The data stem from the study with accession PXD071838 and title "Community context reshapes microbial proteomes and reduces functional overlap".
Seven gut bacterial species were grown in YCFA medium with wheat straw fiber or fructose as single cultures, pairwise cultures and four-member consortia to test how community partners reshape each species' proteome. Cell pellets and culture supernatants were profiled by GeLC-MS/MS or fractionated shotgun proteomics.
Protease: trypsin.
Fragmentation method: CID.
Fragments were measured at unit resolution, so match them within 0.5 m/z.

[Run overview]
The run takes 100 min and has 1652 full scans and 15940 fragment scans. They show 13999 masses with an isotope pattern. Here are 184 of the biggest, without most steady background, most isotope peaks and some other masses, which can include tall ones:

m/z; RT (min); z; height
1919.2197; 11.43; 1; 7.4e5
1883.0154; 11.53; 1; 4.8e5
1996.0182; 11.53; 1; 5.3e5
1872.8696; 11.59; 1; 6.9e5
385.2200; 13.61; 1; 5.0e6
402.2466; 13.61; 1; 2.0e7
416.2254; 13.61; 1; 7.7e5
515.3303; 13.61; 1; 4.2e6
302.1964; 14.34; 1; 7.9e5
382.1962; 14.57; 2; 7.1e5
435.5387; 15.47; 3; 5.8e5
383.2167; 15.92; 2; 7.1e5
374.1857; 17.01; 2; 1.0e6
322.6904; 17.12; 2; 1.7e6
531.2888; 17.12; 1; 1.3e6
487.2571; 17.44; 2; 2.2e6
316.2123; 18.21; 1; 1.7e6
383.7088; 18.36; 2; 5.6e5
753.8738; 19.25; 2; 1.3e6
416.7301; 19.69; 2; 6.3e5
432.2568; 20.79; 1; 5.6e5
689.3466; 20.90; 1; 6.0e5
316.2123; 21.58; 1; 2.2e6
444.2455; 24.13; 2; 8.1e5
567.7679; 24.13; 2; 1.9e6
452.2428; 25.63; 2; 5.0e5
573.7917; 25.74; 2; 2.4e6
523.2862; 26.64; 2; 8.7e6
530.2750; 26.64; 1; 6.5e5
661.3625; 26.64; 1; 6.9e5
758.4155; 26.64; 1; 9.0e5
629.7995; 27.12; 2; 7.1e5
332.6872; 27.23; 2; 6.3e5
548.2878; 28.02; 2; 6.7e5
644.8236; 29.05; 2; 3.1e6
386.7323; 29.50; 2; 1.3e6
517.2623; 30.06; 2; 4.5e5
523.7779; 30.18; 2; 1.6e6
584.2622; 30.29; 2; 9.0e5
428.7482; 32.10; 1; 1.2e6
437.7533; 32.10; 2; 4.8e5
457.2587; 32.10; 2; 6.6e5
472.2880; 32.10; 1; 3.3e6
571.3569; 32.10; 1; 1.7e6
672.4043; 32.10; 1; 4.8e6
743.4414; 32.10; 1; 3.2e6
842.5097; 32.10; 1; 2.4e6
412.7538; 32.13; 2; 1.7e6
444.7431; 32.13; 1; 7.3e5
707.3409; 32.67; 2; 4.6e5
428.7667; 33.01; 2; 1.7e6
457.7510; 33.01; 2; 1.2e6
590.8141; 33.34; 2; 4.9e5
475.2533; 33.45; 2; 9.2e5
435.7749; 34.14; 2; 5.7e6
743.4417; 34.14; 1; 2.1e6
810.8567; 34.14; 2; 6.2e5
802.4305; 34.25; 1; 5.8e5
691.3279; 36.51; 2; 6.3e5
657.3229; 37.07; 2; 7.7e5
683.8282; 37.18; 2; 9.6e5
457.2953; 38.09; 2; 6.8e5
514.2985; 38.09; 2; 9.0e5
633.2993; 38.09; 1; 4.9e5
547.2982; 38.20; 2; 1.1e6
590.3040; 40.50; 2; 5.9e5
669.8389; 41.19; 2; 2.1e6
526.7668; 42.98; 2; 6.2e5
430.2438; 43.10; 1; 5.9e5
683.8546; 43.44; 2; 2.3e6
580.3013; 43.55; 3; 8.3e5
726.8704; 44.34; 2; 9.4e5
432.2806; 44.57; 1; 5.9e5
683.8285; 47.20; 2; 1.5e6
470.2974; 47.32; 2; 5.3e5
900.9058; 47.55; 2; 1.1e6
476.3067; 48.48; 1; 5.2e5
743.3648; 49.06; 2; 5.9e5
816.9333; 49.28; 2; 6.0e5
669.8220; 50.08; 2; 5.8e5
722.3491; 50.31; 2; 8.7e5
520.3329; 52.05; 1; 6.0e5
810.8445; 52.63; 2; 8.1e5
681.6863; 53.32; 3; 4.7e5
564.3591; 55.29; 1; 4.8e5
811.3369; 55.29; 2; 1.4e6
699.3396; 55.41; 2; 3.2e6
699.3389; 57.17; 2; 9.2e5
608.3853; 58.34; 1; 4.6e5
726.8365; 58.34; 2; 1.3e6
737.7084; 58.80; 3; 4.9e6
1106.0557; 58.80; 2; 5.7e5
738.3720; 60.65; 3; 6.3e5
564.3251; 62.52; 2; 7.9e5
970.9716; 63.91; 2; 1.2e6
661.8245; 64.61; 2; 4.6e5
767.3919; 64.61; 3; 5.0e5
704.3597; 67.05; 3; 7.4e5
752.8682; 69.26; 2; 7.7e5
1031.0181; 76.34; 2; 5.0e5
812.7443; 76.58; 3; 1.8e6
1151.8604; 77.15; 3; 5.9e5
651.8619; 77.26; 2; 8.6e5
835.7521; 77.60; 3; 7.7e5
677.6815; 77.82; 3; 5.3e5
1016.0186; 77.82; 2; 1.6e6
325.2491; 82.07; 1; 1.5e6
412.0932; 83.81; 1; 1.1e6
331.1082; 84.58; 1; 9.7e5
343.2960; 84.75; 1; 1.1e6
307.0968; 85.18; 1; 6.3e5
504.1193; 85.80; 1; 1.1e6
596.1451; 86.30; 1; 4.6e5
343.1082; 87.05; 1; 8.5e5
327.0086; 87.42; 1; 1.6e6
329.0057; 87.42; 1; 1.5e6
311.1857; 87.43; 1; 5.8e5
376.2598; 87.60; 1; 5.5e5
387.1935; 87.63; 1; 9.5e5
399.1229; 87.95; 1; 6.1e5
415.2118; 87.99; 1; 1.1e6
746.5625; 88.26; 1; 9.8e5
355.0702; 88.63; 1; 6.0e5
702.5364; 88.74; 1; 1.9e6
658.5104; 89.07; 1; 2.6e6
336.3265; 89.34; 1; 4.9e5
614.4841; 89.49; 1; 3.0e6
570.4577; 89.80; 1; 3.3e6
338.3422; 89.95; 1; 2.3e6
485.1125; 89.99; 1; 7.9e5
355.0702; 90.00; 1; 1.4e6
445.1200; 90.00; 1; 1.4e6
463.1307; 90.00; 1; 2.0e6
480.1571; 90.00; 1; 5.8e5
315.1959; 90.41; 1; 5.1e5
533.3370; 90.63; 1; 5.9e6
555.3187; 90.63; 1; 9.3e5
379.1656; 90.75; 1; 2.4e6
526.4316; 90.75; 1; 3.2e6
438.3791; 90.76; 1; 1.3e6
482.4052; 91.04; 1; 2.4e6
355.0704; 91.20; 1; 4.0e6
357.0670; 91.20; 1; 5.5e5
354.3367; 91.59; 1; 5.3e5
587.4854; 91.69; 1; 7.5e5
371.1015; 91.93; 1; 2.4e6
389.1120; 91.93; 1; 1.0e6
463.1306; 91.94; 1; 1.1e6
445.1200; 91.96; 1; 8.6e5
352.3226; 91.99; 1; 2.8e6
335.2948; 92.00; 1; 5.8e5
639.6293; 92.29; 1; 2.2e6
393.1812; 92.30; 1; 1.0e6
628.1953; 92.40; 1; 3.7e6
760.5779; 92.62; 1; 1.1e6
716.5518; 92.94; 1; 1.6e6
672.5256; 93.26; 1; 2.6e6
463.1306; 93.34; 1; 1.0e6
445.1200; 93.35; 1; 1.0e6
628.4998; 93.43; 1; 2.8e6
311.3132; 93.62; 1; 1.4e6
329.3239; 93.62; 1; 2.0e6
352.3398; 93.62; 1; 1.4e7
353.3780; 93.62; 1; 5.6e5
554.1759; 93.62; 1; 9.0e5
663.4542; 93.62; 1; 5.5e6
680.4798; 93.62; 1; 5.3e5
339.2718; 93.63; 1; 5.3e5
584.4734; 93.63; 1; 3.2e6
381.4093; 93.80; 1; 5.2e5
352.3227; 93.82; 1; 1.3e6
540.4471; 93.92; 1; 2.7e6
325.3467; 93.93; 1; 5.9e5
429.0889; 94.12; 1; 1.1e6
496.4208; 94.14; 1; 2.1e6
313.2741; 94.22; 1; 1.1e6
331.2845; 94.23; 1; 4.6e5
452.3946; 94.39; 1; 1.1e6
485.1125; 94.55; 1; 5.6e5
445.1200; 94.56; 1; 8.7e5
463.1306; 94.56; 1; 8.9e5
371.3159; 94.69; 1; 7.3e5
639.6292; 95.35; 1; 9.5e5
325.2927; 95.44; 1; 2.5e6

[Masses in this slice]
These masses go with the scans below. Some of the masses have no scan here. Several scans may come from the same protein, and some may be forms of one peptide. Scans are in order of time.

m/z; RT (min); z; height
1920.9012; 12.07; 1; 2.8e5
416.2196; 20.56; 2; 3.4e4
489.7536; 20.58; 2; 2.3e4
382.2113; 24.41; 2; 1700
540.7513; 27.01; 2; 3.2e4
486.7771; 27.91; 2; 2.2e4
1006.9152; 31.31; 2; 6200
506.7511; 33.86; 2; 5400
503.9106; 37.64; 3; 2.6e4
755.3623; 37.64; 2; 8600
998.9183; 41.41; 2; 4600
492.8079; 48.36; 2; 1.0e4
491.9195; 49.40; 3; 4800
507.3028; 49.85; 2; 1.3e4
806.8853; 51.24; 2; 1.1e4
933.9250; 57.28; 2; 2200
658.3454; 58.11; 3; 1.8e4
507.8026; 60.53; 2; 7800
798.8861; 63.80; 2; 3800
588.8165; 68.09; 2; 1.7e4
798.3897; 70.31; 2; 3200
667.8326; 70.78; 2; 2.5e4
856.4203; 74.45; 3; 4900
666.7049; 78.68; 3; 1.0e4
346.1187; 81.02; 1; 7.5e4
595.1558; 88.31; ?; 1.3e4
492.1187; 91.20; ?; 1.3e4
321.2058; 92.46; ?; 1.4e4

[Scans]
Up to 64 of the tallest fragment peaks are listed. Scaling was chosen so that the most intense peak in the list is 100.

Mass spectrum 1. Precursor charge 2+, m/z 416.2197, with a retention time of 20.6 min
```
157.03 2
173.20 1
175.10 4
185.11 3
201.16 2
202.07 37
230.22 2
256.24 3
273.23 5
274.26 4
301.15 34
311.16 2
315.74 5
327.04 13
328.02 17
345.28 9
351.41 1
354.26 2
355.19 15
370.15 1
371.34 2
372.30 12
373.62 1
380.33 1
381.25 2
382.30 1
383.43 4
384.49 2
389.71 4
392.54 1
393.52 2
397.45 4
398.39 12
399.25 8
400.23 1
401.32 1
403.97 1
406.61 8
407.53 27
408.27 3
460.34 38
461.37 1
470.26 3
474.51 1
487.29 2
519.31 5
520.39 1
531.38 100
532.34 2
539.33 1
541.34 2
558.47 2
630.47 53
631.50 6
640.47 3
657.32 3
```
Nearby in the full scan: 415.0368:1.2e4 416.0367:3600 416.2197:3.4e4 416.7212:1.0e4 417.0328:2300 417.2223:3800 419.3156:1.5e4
Sequence: SNVADAVR - confident, 99%
From: Chromosome partition protein Smc (smc, A0A1M5TAB2, Butyrivibrio fibrisolvens)
Peak annotations: 175.10 is y1; 185.11 is b2-NH3; 202.07 is b2; 256.24 is y2-H2O; 273.23 is a3; 301.15 is b3; 315.74 is y6++; 345.28 is y3; 355.19 is b4-NH3; 372.30 is b4; 407.53 is parent-H2O++; 460.34 is y4; 461.37 is y4 M+1; 470.26 is b5-NH3; 487.29 is b5; 531.38 is y5; 532.34 is y5 M+1; 630.47 is y6; 631.50 is y6 M+1; 640.47 is b7-NH3; 657.32 is b7

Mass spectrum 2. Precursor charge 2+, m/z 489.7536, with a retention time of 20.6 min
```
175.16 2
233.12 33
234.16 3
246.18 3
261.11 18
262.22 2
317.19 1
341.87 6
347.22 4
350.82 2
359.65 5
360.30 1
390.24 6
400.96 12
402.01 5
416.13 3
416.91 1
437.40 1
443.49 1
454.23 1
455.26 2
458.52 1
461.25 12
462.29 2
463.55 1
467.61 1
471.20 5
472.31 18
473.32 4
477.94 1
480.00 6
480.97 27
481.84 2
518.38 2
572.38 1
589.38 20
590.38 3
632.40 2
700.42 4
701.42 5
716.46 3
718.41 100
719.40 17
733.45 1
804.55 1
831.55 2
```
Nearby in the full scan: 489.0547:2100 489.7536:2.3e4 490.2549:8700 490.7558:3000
Sequence: FIEQNTAR - confident, 99%
From: Chromosome partition protein Smc (smc, A0A1M5TAB2, Butyrivibrio fibrisolvens)
Peak annotations: 175.16 is y1; 233.12 is a2; 246.18 is y2; 261.11 is b2; 347.22 is y3; 359.65 is y6++; 390.24 is b3; 461.25 is y4; 462.29 is y4 M+1; 480.97 is parent-H2O++; 518.38 is b4; 589.38 is y5; 590.38 is y5 M+1; 700.42 is y6-H2O; 701.42 is y6-NH3; 716.46 is b6-NH3; 718.41 is y6; 719.40 is y6 M+1; 831.55 is y7

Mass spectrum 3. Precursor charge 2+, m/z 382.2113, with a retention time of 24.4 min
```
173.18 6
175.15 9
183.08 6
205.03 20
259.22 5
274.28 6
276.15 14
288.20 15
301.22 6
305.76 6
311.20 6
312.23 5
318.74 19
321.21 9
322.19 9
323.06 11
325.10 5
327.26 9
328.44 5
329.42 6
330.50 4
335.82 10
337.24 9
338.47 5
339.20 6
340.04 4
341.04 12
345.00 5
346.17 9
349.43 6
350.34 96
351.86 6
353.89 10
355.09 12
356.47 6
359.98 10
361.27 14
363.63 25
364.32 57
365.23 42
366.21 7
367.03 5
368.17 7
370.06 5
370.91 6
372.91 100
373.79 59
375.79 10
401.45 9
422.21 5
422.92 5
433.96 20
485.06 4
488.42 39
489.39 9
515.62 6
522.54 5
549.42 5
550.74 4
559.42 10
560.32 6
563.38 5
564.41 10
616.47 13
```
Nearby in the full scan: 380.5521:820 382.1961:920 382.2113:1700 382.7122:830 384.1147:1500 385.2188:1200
Sequence: no confident match

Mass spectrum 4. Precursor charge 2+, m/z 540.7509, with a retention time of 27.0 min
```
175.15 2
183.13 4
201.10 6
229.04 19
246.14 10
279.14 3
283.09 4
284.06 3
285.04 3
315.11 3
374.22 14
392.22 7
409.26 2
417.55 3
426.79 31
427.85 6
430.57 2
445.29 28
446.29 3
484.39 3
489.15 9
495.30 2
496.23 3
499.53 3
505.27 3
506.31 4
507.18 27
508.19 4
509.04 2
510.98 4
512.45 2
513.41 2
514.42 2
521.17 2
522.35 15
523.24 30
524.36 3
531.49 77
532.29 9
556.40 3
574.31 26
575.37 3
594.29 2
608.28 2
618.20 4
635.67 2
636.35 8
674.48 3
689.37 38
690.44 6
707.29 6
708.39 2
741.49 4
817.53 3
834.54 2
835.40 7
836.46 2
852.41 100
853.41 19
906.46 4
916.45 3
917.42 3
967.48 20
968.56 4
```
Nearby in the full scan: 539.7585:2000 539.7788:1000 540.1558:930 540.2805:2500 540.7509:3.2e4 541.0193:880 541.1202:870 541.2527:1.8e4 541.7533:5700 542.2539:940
Sequence: IDYDEAQAR - confident, 99%
From: Chromosome partition protein Smc (smc, A0A1M5TAB2, Butyrivibrio fibrisolvens)
Peak annotations: 175.15 is y1; 201.10 is a2; 229.04 is b2; 246.14 is y2; 374.22 is y3 or b3-H2O; 392.22 is b3; 426.79 is y7++; 445.29 is y4; 446.29 is y4 M+1; 489.15 is b4-H2O; 507.18 is b4; 508.19 is b4 M+1; 531.49 is parent-H2O++; 556.40 is y5-H2O; 574.31 is y5; 575.37 is y5 M+1; 608.28 is a5; 618.20 is b5-H2O; 636.35 is b5; 689.37 is y6; 690.44 is y6 M+1; 707.29 is b6; 708.39 is b6 M+1; 852.41 is y7; 853.41 is y7 M+1; 906.46 is b8; 967.48 is y8; 968.56 is y8 M+1

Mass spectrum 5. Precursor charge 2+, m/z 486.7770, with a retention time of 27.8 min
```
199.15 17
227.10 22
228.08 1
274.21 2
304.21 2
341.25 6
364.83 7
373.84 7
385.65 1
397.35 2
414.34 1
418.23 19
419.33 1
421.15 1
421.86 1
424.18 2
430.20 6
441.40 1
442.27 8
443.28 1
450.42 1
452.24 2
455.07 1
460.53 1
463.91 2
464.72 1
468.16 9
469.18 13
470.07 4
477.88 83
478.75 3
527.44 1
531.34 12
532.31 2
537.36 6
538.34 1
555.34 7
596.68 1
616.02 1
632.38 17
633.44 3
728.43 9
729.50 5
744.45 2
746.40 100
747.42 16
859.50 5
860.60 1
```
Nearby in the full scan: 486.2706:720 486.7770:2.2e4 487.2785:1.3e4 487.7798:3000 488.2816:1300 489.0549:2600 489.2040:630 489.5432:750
Sequence: ILNTINER - confident, 99%
From: Chromosome partition protein Smc (smc, A0A1M5TAB2, Butyrivibrio fibrisolvens)
Peak annotations: 199.15 is a2; 227.10 is b2; 304.21 is y2; 341.25 is b3; 364.83 is y6-H2O++; 373.84 is y6++; 418.23 is y3; 419.33 is y3 M+1; 430.20 is y7++; 442.27 is b4; 443.28 is b4 M+1; 477.88 is parent-H2O++; 531.34 is y4; 532.31 is y4 M+1; 537.36 is b5-H2O; 555.34 is b5; 632.38 is y5; 633.44 is y5 M+1; 728.43 is y6-H2O; 729.50 is y6-H2O M+1; 746.40 is y6; 747.42 is y6 M+1; 859.50 is y7; 860.60 is y7 M+1

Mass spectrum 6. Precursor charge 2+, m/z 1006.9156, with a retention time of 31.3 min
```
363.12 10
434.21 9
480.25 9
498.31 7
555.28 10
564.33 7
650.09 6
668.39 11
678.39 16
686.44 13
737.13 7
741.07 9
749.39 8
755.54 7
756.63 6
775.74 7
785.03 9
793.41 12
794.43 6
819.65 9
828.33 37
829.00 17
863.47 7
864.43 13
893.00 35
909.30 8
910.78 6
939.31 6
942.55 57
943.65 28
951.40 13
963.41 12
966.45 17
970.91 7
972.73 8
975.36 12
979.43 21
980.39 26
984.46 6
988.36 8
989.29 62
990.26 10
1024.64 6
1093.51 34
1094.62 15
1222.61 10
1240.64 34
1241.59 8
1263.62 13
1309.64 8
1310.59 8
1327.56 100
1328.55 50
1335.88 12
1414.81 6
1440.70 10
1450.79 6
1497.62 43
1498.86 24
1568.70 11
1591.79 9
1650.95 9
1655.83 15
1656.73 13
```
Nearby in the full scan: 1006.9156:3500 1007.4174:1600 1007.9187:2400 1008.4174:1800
Sequence: EVESAGLSM[Oxidation]NDADDEASEK - confident, 99%
From: Na+/melibiose symporter (SAMN02745229_00953, A0A1M5W8T6, Butyrivibrio fibrisolvens)
Peak annotations: 363.12 is y3; 434.21 is y4; 498.31 is b5-H2O; 555.28 is b6-H2O; 668.39 is b7-H2O; 678.39 is y6; 686.44 is b7; 749.39 is y14++; 755.54 is b8-H2O; 785.03 is y15++; 793.41 is y7; 794.43 is y7 M+1; 819.65 is y16-H2O++; 828.33 is y16++; 864.43 is y8; 893.00 is y17++; 942.55 is y18++; 979.43 is y9; 1093.51 is y10; 1094.62 is y10 M+1; 1222.61 is y11-H2O; 1240.64 is y11; 1241.59 is y11 M+1; 1309.64 is y12-H2O; 1327.56 is y12; 1328.55 is y12 M+1; 1440.70 is y13; 1450.79 is b14; 1497.62 is y14; 1568.70 is y15; 1655.83 is y16; 1656.73 is y16 M+1

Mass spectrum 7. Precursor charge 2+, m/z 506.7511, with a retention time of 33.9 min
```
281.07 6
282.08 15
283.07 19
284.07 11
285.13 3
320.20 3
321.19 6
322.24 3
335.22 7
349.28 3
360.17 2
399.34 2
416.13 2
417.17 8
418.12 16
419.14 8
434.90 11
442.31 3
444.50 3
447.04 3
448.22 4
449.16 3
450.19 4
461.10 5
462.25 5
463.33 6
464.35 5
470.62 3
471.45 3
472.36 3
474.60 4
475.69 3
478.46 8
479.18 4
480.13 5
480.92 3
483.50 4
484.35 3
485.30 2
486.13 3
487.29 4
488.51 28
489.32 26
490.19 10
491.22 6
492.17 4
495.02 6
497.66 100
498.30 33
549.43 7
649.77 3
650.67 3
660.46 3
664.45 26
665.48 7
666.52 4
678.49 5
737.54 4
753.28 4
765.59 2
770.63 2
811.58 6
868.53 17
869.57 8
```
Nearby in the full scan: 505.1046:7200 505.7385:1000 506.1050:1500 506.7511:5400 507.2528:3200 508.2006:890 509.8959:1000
Sequence: GSGFDTLSTK - confident, 99%
From: Spermidine/putrescine transport system permease protein (SAMN02745229_00526, A0A1M5T9C5, Butyrivibrio fibrisolvens)
Peak annotations: 321.19 is a4; 335.22 is y3; 349.28 is b4; 434.90 is y8++; 497.66 is parent-H2O++; 549.43 is y5; 660.46 is b7-H2O; 664.45 is y6; 665.48 is y6 M+1; 811.58 is y7; 868.53 is y8; 869.57 is y8 M+1

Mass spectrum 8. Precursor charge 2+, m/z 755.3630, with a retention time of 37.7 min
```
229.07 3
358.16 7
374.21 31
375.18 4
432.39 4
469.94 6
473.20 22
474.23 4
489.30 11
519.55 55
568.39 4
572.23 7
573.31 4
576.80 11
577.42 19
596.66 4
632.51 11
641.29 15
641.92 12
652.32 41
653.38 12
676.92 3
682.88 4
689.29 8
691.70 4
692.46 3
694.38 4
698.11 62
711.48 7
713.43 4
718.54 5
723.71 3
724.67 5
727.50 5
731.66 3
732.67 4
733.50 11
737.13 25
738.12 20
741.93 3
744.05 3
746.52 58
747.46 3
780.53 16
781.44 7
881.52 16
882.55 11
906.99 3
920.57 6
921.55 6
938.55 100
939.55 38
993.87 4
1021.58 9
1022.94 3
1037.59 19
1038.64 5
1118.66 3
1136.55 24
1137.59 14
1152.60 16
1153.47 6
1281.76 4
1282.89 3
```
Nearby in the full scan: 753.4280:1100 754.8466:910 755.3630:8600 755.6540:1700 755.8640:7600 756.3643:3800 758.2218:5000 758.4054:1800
Sequence: DLEDVGTKYDQAR - confident, 99%
From: Chromosome partition protein Smc (smc, A0A1M5TAB2, Butyrivibrio fibrisolvens)
Peak annotations: 229.07 is b2; 358.16 is b3; 374.21 is y3; 375.18 is y3 M+1; 469.94 is y8++; 473.20 is b4; 474.23 is b4 M+1; 489.30 is y4; 519.55 is y9++; 572.23 is b5; 576.80 is y10++; 632.51 is y11-H2O++; 641.29 is y11++; 652.32 is y5; 653.38 is y5 M+1; 698.11 is y12++; 746.52 is parent-H2O++; 780.53 is y6; 781.44 is y6 M+1; 881.52 is y7; 882.55 is y7 M+1; 920.57 is y8-H2O; 921.55 is y8-NH3; 938.55 is y8; 939.55 is y8 M+1; 1021.58 is b9; 1037.59 is y9; 1038.64 is y9 M+1; 1118.66 is b10-H2O; 1136.55 is b10; 1137.59 is b10 M+1; 1152.60 is y10; 1153.47 is y10 M+1; 1281.76 is y11; 1282.89 is y11 M+1

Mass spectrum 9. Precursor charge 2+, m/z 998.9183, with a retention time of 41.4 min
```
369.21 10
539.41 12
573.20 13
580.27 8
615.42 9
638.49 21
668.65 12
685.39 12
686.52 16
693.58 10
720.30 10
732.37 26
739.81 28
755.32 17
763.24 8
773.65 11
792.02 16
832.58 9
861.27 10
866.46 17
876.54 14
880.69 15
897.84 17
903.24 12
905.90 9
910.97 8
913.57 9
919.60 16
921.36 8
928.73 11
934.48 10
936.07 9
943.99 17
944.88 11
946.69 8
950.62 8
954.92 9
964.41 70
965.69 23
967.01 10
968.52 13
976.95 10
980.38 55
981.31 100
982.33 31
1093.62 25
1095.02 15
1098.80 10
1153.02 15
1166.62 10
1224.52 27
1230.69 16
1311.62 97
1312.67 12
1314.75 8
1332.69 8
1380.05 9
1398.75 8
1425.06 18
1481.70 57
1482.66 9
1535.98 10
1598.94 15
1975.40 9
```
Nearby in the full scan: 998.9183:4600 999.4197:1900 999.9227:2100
Relative to scan 6, the neutral mass is about 15.99 Da lighter. The peaks in common include scan 6's b7 and y10. Moved by the same mass, divided by the ion's charge: scan 6's y11 to 1224.52, y12 to 1311.62, y14 to 1481.70, y18++ to 934.48.
Sequence: EVESAGLSMNDADDEASEK - fairly confident, 90%
From: Na+/melibiose symporter (SAMN02745229_00953, A0A1M5W8T6, Butyrivibrio fibrisolvens)
Peak annotations: 573.20 is b6; 668.65 is b7-H2O; 686.52 is b7; 755.32 is b8-H2O; 773.65 is b8; 934.48 is y18++; 1093.62 is y10; 1224.52 is y11; 1311.62 is y12; 1312.67 is y12 M+1; 1481.70 is y14; 1482.66 is y14 M+1

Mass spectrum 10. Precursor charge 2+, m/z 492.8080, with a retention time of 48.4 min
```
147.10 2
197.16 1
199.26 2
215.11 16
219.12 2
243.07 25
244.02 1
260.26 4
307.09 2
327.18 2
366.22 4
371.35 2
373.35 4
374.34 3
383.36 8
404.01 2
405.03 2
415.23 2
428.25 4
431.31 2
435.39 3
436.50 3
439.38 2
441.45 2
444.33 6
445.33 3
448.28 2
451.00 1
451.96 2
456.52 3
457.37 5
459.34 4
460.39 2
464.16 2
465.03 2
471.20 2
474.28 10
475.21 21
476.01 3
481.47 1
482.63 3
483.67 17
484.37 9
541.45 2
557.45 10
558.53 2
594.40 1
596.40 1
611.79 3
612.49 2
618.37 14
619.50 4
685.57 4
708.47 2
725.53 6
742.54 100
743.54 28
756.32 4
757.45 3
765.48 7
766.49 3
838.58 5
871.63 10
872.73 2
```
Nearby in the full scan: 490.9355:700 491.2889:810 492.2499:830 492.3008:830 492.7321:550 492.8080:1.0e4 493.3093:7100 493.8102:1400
Sequence: LEGQLALLK - confident, 99%
From: Chromosome partition protein Smc (smc, A0A1M5TAB2, Butyrivibrio fibrisolvens)
Peak annotations: 215.11 is a2; 243.07 is b2; 260.26 is y2; 373.35 is y3; 428.25 is b4; 436.50 is y8++; 444.33 is y4; 483.67 is parent-H2O++; 557.45 is y5; 558.53 is y5 M+1; 685.57 is y6; 708.47 is b7-NH3; 742.54 is y7; 743.54 is y7 M+1; 838.58 is b8; 871.63 is y8; 872.73 is y8 M+1

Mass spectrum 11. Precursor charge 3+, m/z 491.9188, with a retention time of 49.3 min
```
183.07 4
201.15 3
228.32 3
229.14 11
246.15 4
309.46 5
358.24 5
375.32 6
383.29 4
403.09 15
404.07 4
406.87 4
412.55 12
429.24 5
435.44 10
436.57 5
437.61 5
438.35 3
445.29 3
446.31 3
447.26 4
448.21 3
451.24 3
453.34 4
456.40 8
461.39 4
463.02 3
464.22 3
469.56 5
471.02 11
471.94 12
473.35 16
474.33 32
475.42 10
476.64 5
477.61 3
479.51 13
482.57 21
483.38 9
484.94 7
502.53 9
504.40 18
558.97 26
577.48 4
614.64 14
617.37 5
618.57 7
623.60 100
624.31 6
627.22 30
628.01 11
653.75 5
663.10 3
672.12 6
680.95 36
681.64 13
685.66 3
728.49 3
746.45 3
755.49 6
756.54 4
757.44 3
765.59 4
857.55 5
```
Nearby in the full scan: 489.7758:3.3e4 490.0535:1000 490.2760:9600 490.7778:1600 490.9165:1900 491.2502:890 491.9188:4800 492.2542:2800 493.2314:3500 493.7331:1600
Sequence: LDEIEKEIEEAR - confident, 99%
From: Chromosome partition protein Smc (smc, A0A1M5TAB2, Butyrivibrio fibrisolvens)
Peak annotations: 201.15 is a2; 229.14 is b2; 246.15 is y2; 375.32 is y3; 471.02 is b4; 502.53 is y8++; 504.40 is y4; 558.97 is y9++; 617.37 is y5; 623.60 is y10++; 680.95 is y11++; 728.49 is b6; 746.45 is y6

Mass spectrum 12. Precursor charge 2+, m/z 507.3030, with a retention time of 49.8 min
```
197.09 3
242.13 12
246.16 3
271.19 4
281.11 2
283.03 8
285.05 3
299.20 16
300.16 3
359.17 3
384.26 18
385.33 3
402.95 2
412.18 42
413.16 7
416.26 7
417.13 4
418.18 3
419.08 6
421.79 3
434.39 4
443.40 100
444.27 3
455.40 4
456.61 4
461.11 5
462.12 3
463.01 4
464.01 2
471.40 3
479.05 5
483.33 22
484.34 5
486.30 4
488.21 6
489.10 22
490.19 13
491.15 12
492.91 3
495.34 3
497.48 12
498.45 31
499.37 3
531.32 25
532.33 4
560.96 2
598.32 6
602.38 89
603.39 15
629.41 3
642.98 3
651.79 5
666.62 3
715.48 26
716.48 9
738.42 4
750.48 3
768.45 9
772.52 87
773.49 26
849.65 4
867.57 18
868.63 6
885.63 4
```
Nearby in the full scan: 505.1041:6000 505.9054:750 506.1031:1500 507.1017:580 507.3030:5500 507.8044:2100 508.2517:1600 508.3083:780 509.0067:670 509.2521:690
Sequence: GAIGLADGLVK - confident, 99%
From: Chromosome partition protein Smc (smc, A0A1M5TAB2, Butyrivibrio fibrisolvens)
Peak annotations: 242.13 is b3; 246.16 is y2; 271.19 is a4; 281.11 is b4-H2O; 299.20 is b4; 384.26 is a5; 412.18 is b5; 413.16 is b5 M+1; 416.26 is y4; 443.40 is y9++; 483.33 is b6; 484.34 is b6 M+1; 498.45 is parent-H2O++; 531.32 is y5; 532.33 is y5 M+1; 598.32 is b7; 602.38 is y6; 603.39 is y6 M+1; 715.48 is y7; 716.48 is y7 M+1; 750.48 is b9-H2O; 768.45 is b9; 772.52 is y8; 773.49 is y8 M+1; 867.57 is b10 or y9-H2O; 885.63 is y9

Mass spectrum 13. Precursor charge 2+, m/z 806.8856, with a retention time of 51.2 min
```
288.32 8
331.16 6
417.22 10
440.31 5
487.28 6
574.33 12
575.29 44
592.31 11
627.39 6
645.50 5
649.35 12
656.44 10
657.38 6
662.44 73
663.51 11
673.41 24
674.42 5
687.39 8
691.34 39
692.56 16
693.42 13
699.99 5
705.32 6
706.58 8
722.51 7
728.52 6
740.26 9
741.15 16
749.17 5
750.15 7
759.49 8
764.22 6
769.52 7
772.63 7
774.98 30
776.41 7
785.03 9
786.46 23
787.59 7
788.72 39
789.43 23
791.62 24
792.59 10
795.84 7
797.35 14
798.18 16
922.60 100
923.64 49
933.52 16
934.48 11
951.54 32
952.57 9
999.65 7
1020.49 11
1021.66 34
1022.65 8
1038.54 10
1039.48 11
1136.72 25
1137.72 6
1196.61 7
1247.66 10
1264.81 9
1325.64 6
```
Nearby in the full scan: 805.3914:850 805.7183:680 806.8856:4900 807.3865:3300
Sequence: GGSM[Oxidation]QDVIFSGTELR - confident, 99%
From: Chromosome partition protein Smc (smc, A0A1M5TAB2, Butyrivibrio fibrisolvens)
Peak annotations: 288.32 is y2; 331.16 is b4-H2O; 417.22 is y3; 574.33 is b6-H2O; 575.29 is b6-NH3 or y5; 592.31 is b6; 645.50 is y6-NH3; 662.44 is y6; 663.51 is y6 M+1; 673.41 is b7-H2O; 691.34 is b7; 706.58 is y12++; 741.15 is y13-H2O++; 750.15 is y13++; 769.52 is y14-H2O++; 776.41 is a8; 786.46 is b8-H2O; 787.59 is b8-H2O M+1; 798.18 is parent-H2O++; 922.60 is y8; 923.64 is y8 M+1; 933.52 is b9-H2O; 951.54 is b9; 952.57 is b9 M+1; 1020.49 is b10-H2O; 1021.66 is y9; 1022.65 is y9 M+1; 1038.54 is b10; 1136.72 is y10; 1137.72 is y10 M+1; 1196.61 is b12; 1247.66 is y11-NH3; 1264.81 is y11; 1325.64 is b13

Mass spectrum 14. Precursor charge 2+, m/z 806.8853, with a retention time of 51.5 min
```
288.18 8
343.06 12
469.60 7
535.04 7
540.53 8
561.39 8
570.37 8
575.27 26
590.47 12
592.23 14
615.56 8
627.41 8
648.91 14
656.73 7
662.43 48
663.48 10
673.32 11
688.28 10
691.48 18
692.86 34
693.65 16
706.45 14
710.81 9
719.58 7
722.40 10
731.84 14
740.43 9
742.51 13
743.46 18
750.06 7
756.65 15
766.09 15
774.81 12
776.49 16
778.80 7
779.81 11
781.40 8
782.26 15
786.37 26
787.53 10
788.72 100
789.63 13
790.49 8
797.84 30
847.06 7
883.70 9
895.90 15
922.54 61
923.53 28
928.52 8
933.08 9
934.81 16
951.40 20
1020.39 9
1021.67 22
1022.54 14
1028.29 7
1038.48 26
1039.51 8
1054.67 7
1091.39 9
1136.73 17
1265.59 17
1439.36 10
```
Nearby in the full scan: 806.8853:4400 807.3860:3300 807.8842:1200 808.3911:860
Same precursor as scan 13 and at about the same time. Shared peaks include scan 13's b10, y2, y6, y8, y9, y10, y12++ and y13++.
Sequence: GGSM[Oxidation]QDVIFSGTELR - confident, 99%
From: Chromosome partition protein Smc (smc, A0A1M5TAB2, Butyrivibrio fibrisolvens)
Peak annotations: 288.18 is y2; 575.27 is y5 or b6-NH3; 592.23 is b6; 662.43 is y6; 663.48 is y6 M+1; 673.32 is b7-H2O; 691.48 is b7; 706.45 is y12++; 750.06 is y13++; 778.80 is y14++; 786.37 is b8-H2O; 787.53 is b8-H2O M+1; 797.84 is parent-H2O++; 922.54 is y8; 923.53 is y8 M+1; 951.40 is b9; 1020.39 is b10-H2O; 1021.67 is y9; 1022.54 is y9 M+1; 1038.48 is b10; 1039.51 is b10 M+1; 1136.73 is y10

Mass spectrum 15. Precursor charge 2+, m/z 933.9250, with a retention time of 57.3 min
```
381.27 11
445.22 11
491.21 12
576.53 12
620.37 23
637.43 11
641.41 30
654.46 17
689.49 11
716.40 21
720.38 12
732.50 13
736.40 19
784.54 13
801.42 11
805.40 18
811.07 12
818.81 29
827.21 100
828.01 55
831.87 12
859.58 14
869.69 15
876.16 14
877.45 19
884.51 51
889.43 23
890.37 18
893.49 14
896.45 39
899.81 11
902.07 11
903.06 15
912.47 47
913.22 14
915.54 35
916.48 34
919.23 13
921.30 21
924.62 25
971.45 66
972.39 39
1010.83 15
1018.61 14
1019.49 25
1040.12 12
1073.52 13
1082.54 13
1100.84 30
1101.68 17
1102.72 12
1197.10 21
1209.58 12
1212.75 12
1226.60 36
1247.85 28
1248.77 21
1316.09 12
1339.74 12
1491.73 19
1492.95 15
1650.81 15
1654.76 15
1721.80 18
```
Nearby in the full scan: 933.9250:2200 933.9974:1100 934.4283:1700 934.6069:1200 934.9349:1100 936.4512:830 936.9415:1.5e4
Sequence: VIYDEFESNEIM[Oxidation]YAK - confident, 99%
From: Spermidine/putrescine transport system permease protein (SAMN02745229_00526, A0A1M5T9C5, Butyrivibrio fibrisolvens)
Peak annotations: 381.27 is y3; 491.21 is b4; 620.37 is b5; 641.41 is y5; 884.51 is y7; 896.45 is b7; 971.45 is y8; 972.39 is y8 M+1; 1082.54 is y9-H2O; 1209.58 is b10-NH3; 1226.60 is b10; 1339.74 is b11; 1491.73 is y12; 1654.76 is y13

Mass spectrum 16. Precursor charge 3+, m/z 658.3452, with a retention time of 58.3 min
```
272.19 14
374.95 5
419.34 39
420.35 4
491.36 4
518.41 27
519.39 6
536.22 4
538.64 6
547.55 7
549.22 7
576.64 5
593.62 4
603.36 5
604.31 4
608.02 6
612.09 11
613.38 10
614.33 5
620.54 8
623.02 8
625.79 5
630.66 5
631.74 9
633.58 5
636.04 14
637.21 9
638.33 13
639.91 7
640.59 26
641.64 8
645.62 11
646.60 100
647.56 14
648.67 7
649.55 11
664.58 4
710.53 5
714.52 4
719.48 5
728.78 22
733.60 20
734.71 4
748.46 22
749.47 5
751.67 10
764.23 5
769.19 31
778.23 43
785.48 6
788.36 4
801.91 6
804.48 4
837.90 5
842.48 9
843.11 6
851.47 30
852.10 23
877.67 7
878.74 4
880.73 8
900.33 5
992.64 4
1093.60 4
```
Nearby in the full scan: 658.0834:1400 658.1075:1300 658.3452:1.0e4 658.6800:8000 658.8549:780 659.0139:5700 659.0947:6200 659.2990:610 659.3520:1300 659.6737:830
Sequence: EVKPLAIETDETEVFPR - confident, 99%
From: Butyryl-CoA dehydrogenase (SAMN02745229_03520, A0A1M6DH61, Butyrivibrio fibrisolvens)
Peak annotations: 272.19 is y2; 419.34 is y3; 420.35 is y3 M+1; 491.36 is b9++; 518.41 is y4; 519.39 is y4 M+1; 547.55 is y9++; 612.09 is y10++; 613.38 is b11++; 620.54 is b6-H2O; 638.33 is b6; 728.78 is b13++; 733.60 is b7-H2O; 734.71 is b7-H2O M+1; 748.46 is y6; 749.47 is y6 M+1; 751.67 is b7 or y13-H2O++; 769.19 is b14-H2O++; 778.23 is b14++; 842.48 is b15-H2O++; 851.47 is b15++; 877.67 is y7; 878.74 is y7 M+1; 880.73 is b8; 992.64 is y8; 1093.60 is y9

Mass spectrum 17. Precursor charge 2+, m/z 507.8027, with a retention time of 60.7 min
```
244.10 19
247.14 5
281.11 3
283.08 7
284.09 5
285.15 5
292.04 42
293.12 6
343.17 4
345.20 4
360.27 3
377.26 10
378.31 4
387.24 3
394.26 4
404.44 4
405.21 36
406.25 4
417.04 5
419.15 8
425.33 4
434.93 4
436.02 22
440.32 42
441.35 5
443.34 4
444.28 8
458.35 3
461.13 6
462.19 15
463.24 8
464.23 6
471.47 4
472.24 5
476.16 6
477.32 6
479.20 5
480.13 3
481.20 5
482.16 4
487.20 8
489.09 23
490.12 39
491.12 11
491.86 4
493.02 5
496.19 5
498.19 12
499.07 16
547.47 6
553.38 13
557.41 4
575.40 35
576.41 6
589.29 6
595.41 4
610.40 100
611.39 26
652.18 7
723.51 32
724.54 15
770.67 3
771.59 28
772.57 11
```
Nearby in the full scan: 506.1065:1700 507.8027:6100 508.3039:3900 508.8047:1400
Sequence: SGFLGIPVPK - confident, 99%
From: Butyryl-CoA dehydrogenase (SAMN02745229_03520, A0A1M6DH61, Butyrivibrio fibrisolvens)
Peak annotations: 244.10 is y2; 292.04 is b3; 343.17 is y3; 377.26 is a4; 387.24 is b4-H2O; 405.21 is b4; 406.25 is b4 M+1; 436.02 is y8++; 440.32 is y4; 441.35 is y4 M+1; 444.28 is b5-H2O; 462.19 is b5; 499.07 is parent-H2O++; 553.38 is y5; 557.41 is b6-H2O; 575.40 is b6; 576.41 is b6 M+1; 610.40 is y6; 611.39 is y6 M+1; 723.51 is y7; 724.54 is y7 M+1; 771.59 is b8; 772.57 is b8 M+1

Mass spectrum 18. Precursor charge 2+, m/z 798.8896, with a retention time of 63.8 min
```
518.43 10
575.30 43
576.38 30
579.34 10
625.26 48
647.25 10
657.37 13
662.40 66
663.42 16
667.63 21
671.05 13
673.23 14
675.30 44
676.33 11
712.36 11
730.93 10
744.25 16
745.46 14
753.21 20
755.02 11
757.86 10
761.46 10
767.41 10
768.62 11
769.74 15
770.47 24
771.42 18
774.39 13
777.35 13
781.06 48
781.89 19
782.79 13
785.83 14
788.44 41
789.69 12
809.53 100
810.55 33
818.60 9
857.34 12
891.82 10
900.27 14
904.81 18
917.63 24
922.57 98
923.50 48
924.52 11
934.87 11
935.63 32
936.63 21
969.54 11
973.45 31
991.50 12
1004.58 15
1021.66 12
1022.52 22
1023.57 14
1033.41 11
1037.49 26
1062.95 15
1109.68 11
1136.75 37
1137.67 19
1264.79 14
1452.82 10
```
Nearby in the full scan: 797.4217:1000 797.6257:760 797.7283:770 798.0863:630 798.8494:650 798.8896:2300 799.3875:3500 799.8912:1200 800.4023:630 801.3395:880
Against scan 14, this peptide measures about 15.99 Da lighter. The peaks in common include that scan's y6, y8, y9 and y10. Shifted by that mass: that scan's b7 to 675.30, b9 to 935.63, b10 to 1022.52.
Sequence: GGSMQDVIFSGTELR - confident, 99%
From: Chromosome partition protein Smc (smc, A0A1M5TAB2, Butyrivibrio fibrisolvens)
Peak annotations: 518.43 is y4; 575.30 is y5; 657.37 is b7-H2O; 662.40 is y6; 663.42 is y6 M+1; 675.30 is b7; 676.33 is b7 M+1; 770.47 is y14++ or b8-H2O; 788.44 is b8; 809.53 is y7; 810.55 is y7 M+1; 922.57 is y8; 923.50 is y8 M+1; 935.63 is b9; 936.63 is b9 M+1; 1004.58 is y9-NH3 or b10-H2O; 1021.66 is y9; 1022.52 is b10; 1023.57 is b10 M+1; 1136.75 is y10; 1137.67 is y10 M+1; 1264.79 is y11

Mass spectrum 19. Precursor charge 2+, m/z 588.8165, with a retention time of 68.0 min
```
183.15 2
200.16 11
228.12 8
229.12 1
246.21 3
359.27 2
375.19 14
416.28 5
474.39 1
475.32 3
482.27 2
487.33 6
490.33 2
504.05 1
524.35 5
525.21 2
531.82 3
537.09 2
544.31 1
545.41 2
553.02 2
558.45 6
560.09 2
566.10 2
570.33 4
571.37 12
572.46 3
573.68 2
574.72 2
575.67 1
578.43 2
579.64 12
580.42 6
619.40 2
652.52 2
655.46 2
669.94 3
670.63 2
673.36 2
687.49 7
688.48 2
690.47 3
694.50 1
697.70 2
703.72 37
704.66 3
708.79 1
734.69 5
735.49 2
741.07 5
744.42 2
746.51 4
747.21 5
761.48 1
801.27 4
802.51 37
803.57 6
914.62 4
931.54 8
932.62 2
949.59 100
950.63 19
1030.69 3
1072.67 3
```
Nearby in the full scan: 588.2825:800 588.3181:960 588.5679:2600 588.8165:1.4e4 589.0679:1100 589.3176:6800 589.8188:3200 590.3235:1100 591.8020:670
Sequence: NLFDEAAGIVK - confident, 99%
From: Chromosome partition protein Smc (smc, A0A1M5TAB2, Butyrivibrio fibrisolvens)
Peak annotations: 200.16 is a2; 228.12 is b2; 246.21 is y2; 375.19 is b3; 416.28 is y4; 475.32 is y9++; 487.33 is y5; 490.33 is b4; 531.82 is y10++; 558.45 is y6; 579.64 is parent-H2O++; 619.40 is b5; 687.49 is y7; 688.48 is y7 M+1; 690.47 is b6; 744.42 is b7-NH3; 802.51 is y8; 803.57 is y8 M+1; 914.62 is b9-NH3; 949.59 is y9; 950.63 is y9 M+1; 1030.69 is b10

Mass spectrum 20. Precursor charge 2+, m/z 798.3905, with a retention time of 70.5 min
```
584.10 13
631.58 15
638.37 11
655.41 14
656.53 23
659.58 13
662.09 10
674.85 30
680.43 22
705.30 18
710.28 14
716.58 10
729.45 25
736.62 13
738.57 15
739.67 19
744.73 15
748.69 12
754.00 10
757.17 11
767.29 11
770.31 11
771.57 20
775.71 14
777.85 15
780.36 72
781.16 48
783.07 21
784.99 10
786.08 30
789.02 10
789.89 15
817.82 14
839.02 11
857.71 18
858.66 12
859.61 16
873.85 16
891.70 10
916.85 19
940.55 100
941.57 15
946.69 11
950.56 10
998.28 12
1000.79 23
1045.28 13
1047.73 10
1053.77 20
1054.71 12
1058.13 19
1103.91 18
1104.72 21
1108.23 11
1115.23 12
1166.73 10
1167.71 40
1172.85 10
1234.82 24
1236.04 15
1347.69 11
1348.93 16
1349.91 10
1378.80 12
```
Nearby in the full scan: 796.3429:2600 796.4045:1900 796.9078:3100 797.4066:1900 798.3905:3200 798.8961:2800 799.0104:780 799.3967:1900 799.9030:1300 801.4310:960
Sequence: TLDVNIFLM[Oxidation]DNER - tentative, 40%
From: Chromosome partition protein Smc (smc, A0A1M5TAB2, Butyrivibrio fibrisolvens), if the peptide is right
Peak annotations: 656.53 is b6; 680.43 is y5; 940.55 is y7; 941.57 is y7 M+1; 1053.77 is y8; 1054.71 is y8 M+1; 1167.71 is y9

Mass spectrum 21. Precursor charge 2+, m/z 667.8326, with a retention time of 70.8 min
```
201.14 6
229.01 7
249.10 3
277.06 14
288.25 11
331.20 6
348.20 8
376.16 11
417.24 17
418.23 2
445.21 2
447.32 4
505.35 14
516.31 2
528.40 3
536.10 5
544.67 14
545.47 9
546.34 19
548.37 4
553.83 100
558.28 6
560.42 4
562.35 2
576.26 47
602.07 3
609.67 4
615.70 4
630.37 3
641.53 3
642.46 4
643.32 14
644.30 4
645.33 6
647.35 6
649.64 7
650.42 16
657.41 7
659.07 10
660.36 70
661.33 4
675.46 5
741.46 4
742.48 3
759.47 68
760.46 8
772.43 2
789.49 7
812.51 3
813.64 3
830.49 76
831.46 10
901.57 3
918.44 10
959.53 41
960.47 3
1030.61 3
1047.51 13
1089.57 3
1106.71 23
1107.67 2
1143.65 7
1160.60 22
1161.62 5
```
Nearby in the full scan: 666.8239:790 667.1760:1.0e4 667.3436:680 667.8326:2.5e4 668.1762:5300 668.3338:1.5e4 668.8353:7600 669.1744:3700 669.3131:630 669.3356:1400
Sequence: DIFEAVNEEIR - confident, 99%
From: Chromosome partition protein Smc (smc, A0A1M5TAB2, Butyrivibrio fibrisolvens)
Peak annotations: 201.14 is a2; 288.25 is y2; 348.20 is a3; 376.16 is b3; 417.24 is y3; 418.23 is y3 M+1; 505.35 is b4; 528.40 is y4-H2O; 546.34 is y4; 553.83 is y9++; 558.28 is b5-H2O; 576.26 is b5; 642.46 is y5-H2O; 643.32 is y5-NH3; 644.30 is y5-NH3 M+1; 647.35 is a6; 657.41 is b6-H2O; 659.07 is parent-H2O++; 660.36 is y5; 661.33 is y5 M+1; 675.46 is b6; 741.46 is y6-H2O; 759.47 is y6; 760.46 is y6 M+1; 772.43 is b7-NH3; 789.49 is b7; 812.51 is y7-H2O; 830.49 is y7; 831.46 is y7 M+1; 918.44 is b8; 959.53 is y8; 960.47 is y8 M+1; 1047.51 is b9; 1089.57 is y9-NH3; 1106.71 is y9; 1107.67 is y9 M+1; 1143.65 is b10-NH3; 1160.60 is b10; 1161.62 is b10 M+1

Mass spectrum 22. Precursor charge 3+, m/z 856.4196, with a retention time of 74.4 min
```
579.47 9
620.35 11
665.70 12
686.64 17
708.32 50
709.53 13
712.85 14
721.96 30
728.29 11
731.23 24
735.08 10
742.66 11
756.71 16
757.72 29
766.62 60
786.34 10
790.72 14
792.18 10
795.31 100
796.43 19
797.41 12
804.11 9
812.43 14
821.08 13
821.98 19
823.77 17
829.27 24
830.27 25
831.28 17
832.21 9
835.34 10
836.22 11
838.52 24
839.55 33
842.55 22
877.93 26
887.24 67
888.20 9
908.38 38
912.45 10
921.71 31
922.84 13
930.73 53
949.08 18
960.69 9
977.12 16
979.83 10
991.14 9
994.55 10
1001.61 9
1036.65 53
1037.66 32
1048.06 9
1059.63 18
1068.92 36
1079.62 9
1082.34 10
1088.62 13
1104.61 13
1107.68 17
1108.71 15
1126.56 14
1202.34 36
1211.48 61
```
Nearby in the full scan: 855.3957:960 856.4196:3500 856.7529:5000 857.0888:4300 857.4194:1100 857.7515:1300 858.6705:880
Sequence: M[Oxidation]AAGHSLGEFSALTAAGALSFEDGLK - fairly confident, 90%
From: Malonyl CoA-acyl carrier protein transacylase (PRMUPPPA20_11890, A0AA37MER8, Xylanibacter ruminicola)
Peak annotations: 708.32 is y6; 766.62 is b16++; 795.31 is y7; 796.43 is y7 M+1; 830.27 is b18++; 887.24 is b19++; 908.38 is y8; 930.73 is b20++; 1036.65 is y10; 1037.66 is y10 M+1; 1068.92 is b22++; 1107.68 is y11; 1108.71 is y11 M+1; 1211.48 is b25++

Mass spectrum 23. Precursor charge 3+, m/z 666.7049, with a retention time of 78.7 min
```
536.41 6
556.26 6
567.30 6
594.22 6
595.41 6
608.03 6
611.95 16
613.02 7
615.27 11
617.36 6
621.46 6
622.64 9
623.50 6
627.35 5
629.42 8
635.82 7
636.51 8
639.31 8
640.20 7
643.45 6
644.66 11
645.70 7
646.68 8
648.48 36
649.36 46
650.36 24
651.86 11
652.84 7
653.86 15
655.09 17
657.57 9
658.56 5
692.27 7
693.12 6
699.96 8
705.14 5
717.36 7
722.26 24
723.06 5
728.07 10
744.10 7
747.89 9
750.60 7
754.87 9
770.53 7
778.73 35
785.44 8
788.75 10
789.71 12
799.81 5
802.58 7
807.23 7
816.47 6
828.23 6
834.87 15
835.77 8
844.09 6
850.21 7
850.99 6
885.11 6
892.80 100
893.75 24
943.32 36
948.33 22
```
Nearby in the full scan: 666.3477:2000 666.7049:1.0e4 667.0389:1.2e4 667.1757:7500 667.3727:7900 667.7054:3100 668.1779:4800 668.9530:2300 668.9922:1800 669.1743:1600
Sequence: ITDILSELEKQLEPLEK - confident, 99%
From: Chromosome partition protein Smc (smc, A0A1M5TAB2, Butyrivibrio fibrisolvens)
Peak annotations: 556.26 is b5; 615.27 is y5; 643.45 is b6; 722.26 is y12++; 778.73 is y13++; 834.87 is y14++; 892.80 is y15++; 943.32 is y16++

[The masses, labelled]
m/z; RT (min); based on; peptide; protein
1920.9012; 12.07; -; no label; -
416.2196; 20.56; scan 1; SNVADAVR; smc
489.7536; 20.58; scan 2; FIEQNTAR; smc
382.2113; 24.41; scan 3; no label; -
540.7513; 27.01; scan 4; IDYDEAQAR; smc
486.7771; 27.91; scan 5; ILNTINER; smc
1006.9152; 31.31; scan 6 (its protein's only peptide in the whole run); EVESAGLSM[Oxidation]NDADDEASEK; Na+/melibiose symporter (A0A1M5W8T6) (rests on one peptide)
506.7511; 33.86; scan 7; GSGFDTLSTK; Spermidine/putrescine transport system permease protein (A0A1M5T9C5)
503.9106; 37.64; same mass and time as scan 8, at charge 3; DLEDVGTKYDQAR; smc
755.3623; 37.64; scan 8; DLEDVGTKYDQAR; smc
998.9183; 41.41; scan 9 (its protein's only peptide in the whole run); EVESAGLSMNDADDEASEK; Na+/melibiose symporter (A0A1M5W8T6) (rests on one peptide)
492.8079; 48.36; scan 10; LEGQLALLK; smc
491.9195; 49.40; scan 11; LDEIEKEIEEAR; smc
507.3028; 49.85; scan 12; GAIGLADGLVK; smc
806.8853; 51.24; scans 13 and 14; GGSM[Oxidation]QDVIFSGTELR; smc
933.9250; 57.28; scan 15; VIYDEFESNEIM[Oxidation]YAK; Spermidine/putrescine transport system permease protein (A0A1M5T9C5)
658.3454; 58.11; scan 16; EVKPLAIETDETEVFPR; Butyryl-CoA dehydrogenase (A0A1M6DH61)
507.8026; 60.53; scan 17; SGFLGIPVPK; Butyryl-CoA dehydrogenase (A0A1M6DH61)
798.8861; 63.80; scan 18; GGSMQDVIFSGTELR; smc
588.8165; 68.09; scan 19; NLFDEAAGIVK; smc
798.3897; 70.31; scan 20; TLDVNIFLM[Oxidation]DNER (only a guess); smc, if the peptide is right
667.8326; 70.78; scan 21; DIFEAVNEEIR; smc
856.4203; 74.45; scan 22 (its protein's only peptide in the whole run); M[Oxidation]AAGHSLGEFSALTAAGALSFEDGLK; Malonyl CoA-acyl carrier protein transacylase (A0AA37MER8) (rests on one peptide)
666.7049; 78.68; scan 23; ITDILSELEKQLEPLEK; smc
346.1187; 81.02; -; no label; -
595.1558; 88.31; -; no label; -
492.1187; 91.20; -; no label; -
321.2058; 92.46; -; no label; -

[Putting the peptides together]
- Scans 1, 2, 4, 5, 8, 10, 11, 12, 13, 14, 18, 19, 21 and 23: 12 peptides of Chromosome partition protein Smc (smc, A0A1M5TAB2, Butyrivibrio fibrisolvens). These scans cover residues 38-45, 58-72, 159-169, 191-207, 254-287, 300-308, 388-395, 442-452, 599-609 and 725-732 of its 1185 residues. Scan 20 may belong here too.
- Scans 7 and 15: 2 peptides of Spermidine/putrescine transport system permease protein (SAMN02745229_00526, A0A1M5T9C5, Butyrivibrio fibrisolvens). These scans cover residues 207-216 and 329-343 of its 626 residues.
- Scans 16 and 17: 2 peptides of Butyryl-CoA dehydrogenase (SAMN02745229_03520, A0A1M6DH61, Butyrivibrio fibrisolvens). These scans cover residues 23-39 and 48-57 of its 386 residues.